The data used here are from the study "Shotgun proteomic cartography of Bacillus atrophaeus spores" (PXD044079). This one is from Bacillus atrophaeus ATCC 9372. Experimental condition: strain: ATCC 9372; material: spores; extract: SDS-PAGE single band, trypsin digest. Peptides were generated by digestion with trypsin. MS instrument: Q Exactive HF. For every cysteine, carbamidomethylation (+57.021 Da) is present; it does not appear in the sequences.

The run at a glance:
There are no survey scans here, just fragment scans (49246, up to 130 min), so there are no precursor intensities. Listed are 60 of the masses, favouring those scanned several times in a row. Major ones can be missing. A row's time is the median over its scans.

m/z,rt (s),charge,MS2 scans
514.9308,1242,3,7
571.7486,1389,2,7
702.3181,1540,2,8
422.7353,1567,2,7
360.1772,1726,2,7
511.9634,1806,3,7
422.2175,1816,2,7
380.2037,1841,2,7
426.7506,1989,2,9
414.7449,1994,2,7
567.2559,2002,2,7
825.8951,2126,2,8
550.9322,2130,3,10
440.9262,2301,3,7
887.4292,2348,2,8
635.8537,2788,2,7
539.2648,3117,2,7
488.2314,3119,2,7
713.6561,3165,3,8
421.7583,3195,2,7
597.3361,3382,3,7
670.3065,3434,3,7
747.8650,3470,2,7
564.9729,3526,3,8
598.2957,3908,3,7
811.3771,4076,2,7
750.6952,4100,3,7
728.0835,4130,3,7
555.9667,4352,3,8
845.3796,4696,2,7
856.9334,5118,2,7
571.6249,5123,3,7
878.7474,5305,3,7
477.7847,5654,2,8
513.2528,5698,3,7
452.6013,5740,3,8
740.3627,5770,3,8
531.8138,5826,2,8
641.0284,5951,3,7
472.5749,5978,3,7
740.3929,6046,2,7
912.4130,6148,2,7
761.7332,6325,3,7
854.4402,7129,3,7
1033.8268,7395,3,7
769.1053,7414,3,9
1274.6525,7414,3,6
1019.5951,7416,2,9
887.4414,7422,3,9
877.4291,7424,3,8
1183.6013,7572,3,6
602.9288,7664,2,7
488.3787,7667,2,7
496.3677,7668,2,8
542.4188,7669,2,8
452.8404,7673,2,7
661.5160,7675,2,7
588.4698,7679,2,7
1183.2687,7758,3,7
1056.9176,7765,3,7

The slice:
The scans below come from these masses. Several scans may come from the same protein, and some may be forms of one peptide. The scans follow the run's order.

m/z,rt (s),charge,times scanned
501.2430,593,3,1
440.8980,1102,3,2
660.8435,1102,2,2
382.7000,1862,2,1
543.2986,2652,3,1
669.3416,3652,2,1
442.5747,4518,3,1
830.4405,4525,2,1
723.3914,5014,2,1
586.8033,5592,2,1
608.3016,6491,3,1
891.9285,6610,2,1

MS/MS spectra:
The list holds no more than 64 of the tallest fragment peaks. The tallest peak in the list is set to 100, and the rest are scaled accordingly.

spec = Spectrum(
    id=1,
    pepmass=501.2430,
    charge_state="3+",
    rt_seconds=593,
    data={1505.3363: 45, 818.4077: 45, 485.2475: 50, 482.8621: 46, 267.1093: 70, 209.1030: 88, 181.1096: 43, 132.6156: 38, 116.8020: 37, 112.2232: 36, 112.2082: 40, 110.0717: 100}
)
Annotation: 110.07: imm. H | 209.10: b(2)+ | 267.11: HE internal | 485.25: y(4)+ | 181.11: a(2)+
Matches:
  AHEHSVENLHNSK 60%
Protein: Ferredoxin--NADP reductase (BATR1942_13885, A0ABM5M0M2), if the peptide is right

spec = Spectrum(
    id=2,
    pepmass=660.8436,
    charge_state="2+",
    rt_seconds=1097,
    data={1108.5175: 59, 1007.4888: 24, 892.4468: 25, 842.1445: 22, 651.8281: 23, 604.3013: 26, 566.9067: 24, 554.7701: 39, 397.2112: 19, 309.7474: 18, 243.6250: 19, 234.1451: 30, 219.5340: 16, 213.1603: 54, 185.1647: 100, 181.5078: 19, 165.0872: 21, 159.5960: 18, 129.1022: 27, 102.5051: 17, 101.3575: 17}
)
Annotation: 185.16: a(2)+ | 1108.52: y(9)+ | 213.16: b(2)+ | 554.77: y(9)++ | 234.15: y(2)+ | 129.10: y(1)-H2O+ | 604.30: y(10)++ | 892.45: y(7)+ | 1007.49: y(8)+ | 651.83: parent-H2O++ | 397.21: y(3)+
Matches:
  LVTDKETHYSK 99%
Protein: Ferredoxin--NADP reductase (BATR1942_13885, A0ABM5M0M2)

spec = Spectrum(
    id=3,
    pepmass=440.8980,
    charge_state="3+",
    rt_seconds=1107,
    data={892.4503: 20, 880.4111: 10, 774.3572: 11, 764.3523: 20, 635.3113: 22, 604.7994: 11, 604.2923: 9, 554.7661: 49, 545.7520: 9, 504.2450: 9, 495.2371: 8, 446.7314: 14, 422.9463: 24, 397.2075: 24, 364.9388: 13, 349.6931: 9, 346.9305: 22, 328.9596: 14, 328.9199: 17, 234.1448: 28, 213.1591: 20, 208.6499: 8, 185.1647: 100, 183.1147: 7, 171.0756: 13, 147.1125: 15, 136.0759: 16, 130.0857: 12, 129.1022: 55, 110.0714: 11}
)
The same neutral mass as scan 2, in a different charge state and at about the same time. The peaks in common include scan 2's b(2)+, y(2)+, y(3)+, y(7)+ and y(9)++.
Annotation: 185.16: a(2)+ | 129.10: y(1)-H2O+ | 554.77: y(9)++ | 234.14: y(2)+ | 397.21: y(3)+ | 635.31: y(5)+ | 213.16: b(2)+ | 764.35: y(6)+ | 892.45: y(7)+ | 136.08: imm. Y | 147.11: y(1)+ | 446.73: y(7)++ | 130.09: y(1)-NH3+ | 110.07: imm. H | 504.25: y(8)++ | 495.24: y(8)-H2O++
Matches:
  LVTDKETHYSK 99%
Protein: Ferredoxin--NADP reductase (BATR1942_13885, A0ABM5M0M2)

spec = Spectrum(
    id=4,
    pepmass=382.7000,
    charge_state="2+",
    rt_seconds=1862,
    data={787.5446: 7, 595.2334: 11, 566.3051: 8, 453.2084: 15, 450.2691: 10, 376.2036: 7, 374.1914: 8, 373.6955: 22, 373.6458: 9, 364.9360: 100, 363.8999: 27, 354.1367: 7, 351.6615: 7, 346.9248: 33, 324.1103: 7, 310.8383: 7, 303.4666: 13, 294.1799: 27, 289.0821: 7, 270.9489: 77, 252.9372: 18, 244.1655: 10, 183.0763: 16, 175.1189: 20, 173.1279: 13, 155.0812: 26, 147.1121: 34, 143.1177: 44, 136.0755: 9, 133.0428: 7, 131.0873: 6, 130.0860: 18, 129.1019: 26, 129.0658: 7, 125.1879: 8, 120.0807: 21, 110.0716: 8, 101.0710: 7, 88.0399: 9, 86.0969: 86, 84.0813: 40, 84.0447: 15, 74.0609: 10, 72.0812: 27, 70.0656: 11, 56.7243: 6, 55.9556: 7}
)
Annotation: 84.08: imm. K-NH3 | 147.11: y(1)+ | 294.18: y(2)+ | 72.08: imm. V | 129.10: y(1)-H2O+ | 373.70: parent-H2O++ | 120.08: imm. F | 130.09: y(1)-NH3+ | 183.08: b(2)-NH3+ | 84.04: imm. Q-NH3 | 453.21: b(5)-H2O+ | 450.27: y(4)+ | 88.04: imm. D | 374.19: parent-NH3++ | 101.07: a(1)+ | 354.14: b(4)-H2O+
Matches:
  QADGVFK 95%
Protein: Ferredoxin--NADP reductase (BATR1942_13885, A0ABM5M0M2)

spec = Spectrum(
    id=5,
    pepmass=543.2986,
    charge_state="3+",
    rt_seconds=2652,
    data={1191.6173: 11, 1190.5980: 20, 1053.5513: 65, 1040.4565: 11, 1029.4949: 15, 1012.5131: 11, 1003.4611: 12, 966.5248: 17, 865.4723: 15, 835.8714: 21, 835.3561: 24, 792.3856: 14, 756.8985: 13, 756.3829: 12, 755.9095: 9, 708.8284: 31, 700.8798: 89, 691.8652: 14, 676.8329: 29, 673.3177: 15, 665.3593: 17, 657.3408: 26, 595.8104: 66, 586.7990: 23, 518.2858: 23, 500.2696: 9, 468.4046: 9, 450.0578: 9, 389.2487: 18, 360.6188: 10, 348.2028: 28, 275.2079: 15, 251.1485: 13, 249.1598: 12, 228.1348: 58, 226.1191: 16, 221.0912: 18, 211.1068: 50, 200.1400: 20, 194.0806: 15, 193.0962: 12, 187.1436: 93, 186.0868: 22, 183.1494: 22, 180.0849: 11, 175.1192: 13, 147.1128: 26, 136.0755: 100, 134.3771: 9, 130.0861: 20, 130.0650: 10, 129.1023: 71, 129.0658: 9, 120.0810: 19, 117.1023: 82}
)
Annotation: 700.88: y(12)++ | 129.10: y(1)-H2O+ | 595.81: y(10)++ | 1053.55: y(9)+ | 228.13: b(2)+ | 211.11: b(2)-NH3+ | 348.20: PLH internal | 147.11: y(1)+ | 518.29: y(4)+ | 586.80: y(10)-H2O++ | 1190.60: y(10)+ | 130.09: y(1)-NH3+ | 200.14: a(2)+ | 120.08: imm. F | 389.25: y(3)+ | 966.52: y(8)+ | 665.36: y(5)+ | 226.12: QP internal | 865.47: y(7)+ | 275.21: y(2)+ | 691.87: y(12)-H2O++ | 251.15: LH internal | 756.38: y(13)-NH3++ | 755.91: y(13)-H2O++
Matches:
  VQPLHSTSLFENKK 99%
Protein: Ferredoxin--NADP reductase (BATR1942_13885, A0ABM5M0M2)

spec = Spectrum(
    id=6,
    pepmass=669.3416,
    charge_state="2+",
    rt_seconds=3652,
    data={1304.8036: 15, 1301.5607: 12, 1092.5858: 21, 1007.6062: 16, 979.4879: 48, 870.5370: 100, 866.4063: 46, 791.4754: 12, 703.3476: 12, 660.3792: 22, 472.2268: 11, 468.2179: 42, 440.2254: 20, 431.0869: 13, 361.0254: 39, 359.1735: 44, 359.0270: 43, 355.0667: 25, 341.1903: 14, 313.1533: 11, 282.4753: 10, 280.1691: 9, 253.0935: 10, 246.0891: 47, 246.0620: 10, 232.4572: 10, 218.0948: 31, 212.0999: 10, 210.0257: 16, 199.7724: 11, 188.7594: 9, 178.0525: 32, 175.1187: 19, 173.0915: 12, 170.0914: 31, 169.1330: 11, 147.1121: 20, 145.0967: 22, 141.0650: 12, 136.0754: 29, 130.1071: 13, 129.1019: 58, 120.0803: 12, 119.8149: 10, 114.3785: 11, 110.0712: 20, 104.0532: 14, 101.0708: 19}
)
Annotation: 129.10: y(1)-H2O+ | 979.49: y(8)+ | 246.09: b(2)+ | 866.41: y(7)+ | 359.17: b(3)+ | 218.09: a(2)+ | 136.08: imm. Y | 1092.59: y(9)+ | 110.07: imm. H | 147.11: y(1)+ | 101.07: imm. Q | 104.05: imm. M | 341.19: y(3)+ | 130.11: y(1)-H2O+ isotope | 120.08: imm. F | 703.35: y(6)+
Matches:
  NMIIYQSFHGK 90%
Protein: TagF (BATR1942_19700, A0ABN3ZGW3)

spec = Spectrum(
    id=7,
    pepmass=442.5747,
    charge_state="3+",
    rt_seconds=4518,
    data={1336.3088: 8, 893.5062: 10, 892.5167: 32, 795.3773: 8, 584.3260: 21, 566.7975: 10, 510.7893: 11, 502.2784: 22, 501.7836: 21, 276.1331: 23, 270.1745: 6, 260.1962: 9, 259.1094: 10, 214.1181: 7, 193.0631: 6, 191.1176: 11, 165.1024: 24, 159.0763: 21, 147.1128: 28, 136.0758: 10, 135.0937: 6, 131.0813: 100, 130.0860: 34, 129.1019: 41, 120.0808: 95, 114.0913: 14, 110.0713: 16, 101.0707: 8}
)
Annotation: 131.08: a(2)+ | 120.08: imm. F | 129.10: y(1)-H2O+ | 130.09: y(1)-NH3+ | 892.52: y(7)+ | 147.11: y(1)+ | 276.13: FQ internal | 502.28: y(8)-NH3++ | 501.78: y(8)-H2O++ | 159.08: b(2)+ | 584.33: y(9)++ | 510.79: y(8)++ | 260.20: y(2)+ | 101.07: imm. Q
Matches:
  SAFQFDKEIIK 99%
Protein: TagF (BATR1942_19700, A0ABN3ZGW3)

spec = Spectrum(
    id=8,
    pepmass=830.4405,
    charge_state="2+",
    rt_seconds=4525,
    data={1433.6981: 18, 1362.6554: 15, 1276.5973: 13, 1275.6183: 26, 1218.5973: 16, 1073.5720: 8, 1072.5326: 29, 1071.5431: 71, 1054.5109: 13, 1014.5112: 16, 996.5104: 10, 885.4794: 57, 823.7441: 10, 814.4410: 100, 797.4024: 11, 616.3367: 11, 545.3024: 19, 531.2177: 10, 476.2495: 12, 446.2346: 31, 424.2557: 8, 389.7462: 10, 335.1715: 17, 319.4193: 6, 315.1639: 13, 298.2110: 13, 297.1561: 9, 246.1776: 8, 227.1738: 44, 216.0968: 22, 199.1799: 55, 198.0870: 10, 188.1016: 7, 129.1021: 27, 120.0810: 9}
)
Annotation: 814.44: y(8)+ | 1071.54: y(11)+ | 885.48: y(9)+ | 199.18: a(2)+ | 227.17: b(2)+ | 446.23: y(4)+ | 129.10: y(1)-H2O+ | 1275.62: y(13)+ | 216.10: ASG internal | 545.30: y(5)+ | 1433.70: y(15)+ | 1014.51: y(10)+ | 1218.60: y(12)+ | 1362.66: y(14)+ | 315.16: y(3)-NH3+ | 1054.51: y(11)-NH3+ | 298.21: b(3)+ | 797.40: y(8)-NH3+ | 616.34: y(6)+ | 996.51: y(10)-H2O+ | 198.09: ASG-H2O internal | 120.08: imm. F | 424.26: b(5)-H2O+
Matches:
  LIASGFGEAPTAVNNAK 99%
Protein: Ferredoxin--NADP reductase (BATR1942_13885, A0ABM5M0M2)

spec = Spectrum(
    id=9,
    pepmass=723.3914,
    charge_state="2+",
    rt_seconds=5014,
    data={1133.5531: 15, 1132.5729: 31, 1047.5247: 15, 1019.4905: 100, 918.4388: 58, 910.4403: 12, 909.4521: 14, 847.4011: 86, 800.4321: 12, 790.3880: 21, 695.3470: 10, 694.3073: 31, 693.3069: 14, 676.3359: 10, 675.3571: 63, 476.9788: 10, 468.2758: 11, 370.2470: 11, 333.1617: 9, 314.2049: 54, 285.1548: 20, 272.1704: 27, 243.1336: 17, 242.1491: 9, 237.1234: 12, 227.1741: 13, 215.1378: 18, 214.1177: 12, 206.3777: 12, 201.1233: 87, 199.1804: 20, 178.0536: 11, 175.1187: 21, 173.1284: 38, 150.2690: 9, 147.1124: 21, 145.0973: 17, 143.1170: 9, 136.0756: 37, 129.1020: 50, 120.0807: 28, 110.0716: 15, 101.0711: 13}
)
Annotation: 1019.49: y(10)+ | 201.12: b(2)+ | 847.40: y(8)+ | 675.36: y(6)+ | 918.44: y(9)+ | 314.20: b(3)+ | 173.13: a(2)+ | 1132.57: y(11)+ | 120.08: imm. F | 272.17: y(2)+ | 175.12: y(1)+ | 790.39: y(7)+ | 199.18: II-CO internal | 215.14: IT internal | 227.17: II internal | 101.07: imm. Q
Matches:
  TVIITAGN[Deamidated]GAFQPR 98%
Protein: Ferredoxin--NADP reductase (BATR1942_13885, A0ABM5M0M2)

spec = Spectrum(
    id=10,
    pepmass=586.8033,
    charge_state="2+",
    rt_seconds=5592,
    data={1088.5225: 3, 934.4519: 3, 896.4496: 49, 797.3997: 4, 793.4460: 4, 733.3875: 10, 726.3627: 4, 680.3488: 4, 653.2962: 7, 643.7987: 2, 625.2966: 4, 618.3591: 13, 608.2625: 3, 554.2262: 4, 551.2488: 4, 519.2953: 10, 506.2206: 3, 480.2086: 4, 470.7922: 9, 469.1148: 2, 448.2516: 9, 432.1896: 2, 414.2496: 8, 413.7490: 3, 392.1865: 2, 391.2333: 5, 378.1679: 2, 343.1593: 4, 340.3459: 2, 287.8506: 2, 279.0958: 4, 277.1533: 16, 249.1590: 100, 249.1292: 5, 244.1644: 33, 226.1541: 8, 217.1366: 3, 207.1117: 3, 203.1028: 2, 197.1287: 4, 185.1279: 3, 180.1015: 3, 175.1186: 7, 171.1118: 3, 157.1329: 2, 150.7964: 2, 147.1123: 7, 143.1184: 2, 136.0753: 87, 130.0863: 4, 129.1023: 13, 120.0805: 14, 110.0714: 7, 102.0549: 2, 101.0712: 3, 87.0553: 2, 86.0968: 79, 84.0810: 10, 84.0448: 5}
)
Annotation: 249.16: a(2)+ | 136.08: imm. Y | 86.10: imm. L/I | 896.45: y(8)+ | 244.16: y(2)+ | 277.15: b(2)+ | 120.08: imm. F | 618.36: y(6)+ | 129.10: y(1)-H2O+ | 84.08: imm. K-NH3 | 733.39: y(7)+ | 519.30: y(5)+ | 448.25: y(4)+ | 226.15: y(2)-H2O+ | 147.11: y(1)+ | 391.23: y(3)+ | 279.10: YD internal | 130.09: y(1)-NH3+ | 343.16: DVAG internal | 171.11: VA internal | 143.12: VA-CO internal | 378.17: YDV internal
Matches:
  YIYDVAGFPK 99%
Protein: Ferredoxin--NADP reductase (BATR1942_13885, A0ABM5M0M2)

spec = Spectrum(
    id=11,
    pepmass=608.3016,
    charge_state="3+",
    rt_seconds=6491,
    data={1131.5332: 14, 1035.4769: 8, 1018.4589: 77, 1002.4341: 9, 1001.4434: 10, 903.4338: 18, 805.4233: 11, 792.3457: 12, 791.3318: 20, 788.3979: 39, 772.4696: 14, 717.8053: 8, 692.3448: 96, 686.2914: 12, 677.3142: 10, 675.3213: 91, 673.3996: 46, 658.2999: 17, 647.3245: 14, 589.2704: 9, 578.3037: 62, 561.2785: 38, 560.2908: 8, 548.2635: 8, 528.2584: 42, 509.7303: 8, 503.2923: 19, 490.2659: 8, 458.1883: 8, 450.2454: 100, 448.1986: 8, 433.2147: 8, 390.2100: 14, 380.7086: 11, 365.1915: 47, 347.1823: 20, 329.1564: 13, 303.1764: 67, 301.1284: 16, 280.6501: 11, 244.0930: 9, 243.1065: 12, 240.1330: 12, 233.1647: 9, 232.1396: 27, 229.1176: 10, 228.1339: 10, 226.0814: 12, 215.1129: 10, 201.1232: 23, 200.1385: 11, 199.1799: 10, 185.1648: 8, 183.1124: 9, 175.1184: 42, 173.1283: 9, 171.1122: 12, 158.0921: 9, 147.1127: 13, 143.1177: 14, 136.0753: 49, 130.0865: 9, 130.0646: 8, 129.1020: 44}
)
Annotation: 450.25: y(4)+ | 692.34: y(6)+ | 675.32: b(5)+ | 1018.46: b(8)+ | 303.18: y(3)+ | 578.30: y(5)+ | 136.08: imm. Y | 365.19: b(3)+ | 175.12: y(1)+ | 528.26: b(4)+ | 788.40: b(6)+ | 561.28: y(5)-NH3+ | 232.14: y(2)+ | 201.12: ID-CO internal | 347.18: b(3)-H2O+ | 903.43: b(7)+ | 658.30: b(5)-NH3+ | 301.13: HY internal | 647.32: a(5)+ | 1131.53: b(9)+ | 329.16: b(5)-H2O++ | 243.11: NQ internal | 200.14: a(2)+ | 805.42: y(7)+ | 1001.44: b(8)-NH3+ | 229.12: ID internal | 215.11: y(2)-NH3+ | 228.13: b(2)+ | 158.09: y(1)-NH3+ | 1035.48: y(9)+ | 509.73: b(8)++ | 433.21: y(4)-NH3+ | 458.19: DDLN internal | 448.20: HYF internal
Matches:
  NLHYFIDDLNQFAGR 99%
Protein: Ferredoxin--NADP reductase (BATR1942_13885, A0ABM5M0M2)

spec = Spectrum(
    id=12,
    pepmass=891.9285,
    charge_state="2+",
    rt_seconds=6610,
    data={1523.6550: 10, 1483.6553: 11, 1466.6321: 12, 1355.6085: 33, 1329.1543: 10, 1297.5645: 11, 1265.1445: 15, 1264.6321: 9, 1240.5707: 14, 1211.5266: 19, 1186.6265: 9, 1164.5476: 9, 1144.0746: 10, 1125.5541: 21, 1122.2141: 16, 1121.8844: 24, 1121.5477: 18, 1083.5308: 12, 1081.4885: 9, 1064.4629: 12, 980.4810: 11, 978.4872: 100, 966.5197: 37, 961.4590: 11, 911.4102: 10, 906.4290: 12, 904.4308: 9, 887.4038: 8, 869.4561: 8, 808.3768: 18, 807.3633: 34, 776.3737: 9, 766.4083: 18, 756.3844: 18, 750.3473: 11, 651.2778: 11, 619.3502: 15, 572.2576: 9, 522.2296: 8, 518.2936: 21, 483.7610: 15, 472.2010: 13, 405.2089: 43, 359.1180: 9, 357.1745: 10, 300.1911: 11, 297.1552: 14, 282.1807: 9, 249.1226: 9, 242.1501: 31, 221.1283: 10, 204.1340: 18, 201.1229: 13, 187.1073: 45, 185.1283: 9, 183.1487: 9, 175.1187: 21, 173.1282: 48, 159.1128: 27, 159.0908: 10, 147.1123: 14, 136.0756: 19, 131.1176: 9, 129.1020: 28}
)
Annotation: 978.49: y(9)+ | 187.11: b(2)+ | 405.21: y(4)+ | 1355.61: y(12)+ | 129.10: y(1)-H2O+ | 159.11: a(2)+ | 1125.55: y(10)+ | 518.29: y(5)+ | 766.41: y(7)+ | 204.13: y(2)+ | 1240.57: y(11)+ | 147.11: y(1)+ | 472.20: LQDD internal | 1466.63: y(13)-NH3+ | 1483.66: y(13)+ | 300.19: b(3)+ | 961.46: y(9)-NH3+ | 357.17: LQD internal | 282.18: b(3)-H2O+ | 359.12: QDD internal
Matches:
  SVLQDDFPDFTISNGK 99%
Protein: Motility protein (BATR1942_10835, A0ABM5LZC2)

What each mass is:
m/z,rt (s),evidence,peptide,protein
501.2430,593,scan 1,AHEHSVENLHNSK (uncertain),"Ferredoxin--NADP reductase (A0ABM5M0M2), if the peptide is right"
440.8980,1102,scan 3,LVTDKETHYSK,Ferredoxin--NADP reductase (A0ABM5M0M2)
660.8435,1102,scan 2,LVTDKETHYSK,Ferredoxin--NADP reductase (A0ABM5M0M2)
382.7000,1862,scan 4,QADGVFK,Ferredoxin--NADP reductase (A0ABM5M0M2)
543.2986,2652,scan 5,VQPLHSTSLFENKK,Ferredoxin--NADP reductase (A0ABM5M0M2)
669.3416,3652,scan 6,NMIIYQSFHGK,TagF (A0ABN3ZGW3)
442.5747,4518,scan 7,SAFQFDKEIIK,TagF (A0ABN3ZGW3)
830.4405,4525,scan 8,LIASGFGEAPTAVNNAK,Ferredoxin--NADP reductase (A0ABM5M0M2)
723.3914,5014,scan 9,TVIITAGN[Deamidated]GAFQPR,Ferredoxin--NADP reductase (A0ABM5M0M2)
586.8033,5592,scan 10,YIYDVAGFPK,Ferredoxin--NADP reductase (A0ABM5M0M2)
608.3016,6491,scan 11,NLHYFIDDLNQFAGR,Ferredoxin--NADP reductase (A0ABM5M0M2)
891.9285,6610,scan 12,SVLQDDFPDFTISNGK,Motility protein (A0ABM5LZC2)

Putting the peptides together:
- Scans 2, 3, 4, 5, 8, 9, 10 and 11: 7 peptides of Ferredoxin--NADP reductase (BATR1942_13885, A0ABM5M0M2). These scans cover residues 54-63, 96-127, 141-155, 295-311 and 320-333 of its 333 residues. Scan 1 may belong here too.
- Scans 6 and 7: 2 peptides of TagF (BATR1942_19700, A0ABN3ZGW3). These scans cover residues 570-580 and 710-720 of its 932 residues.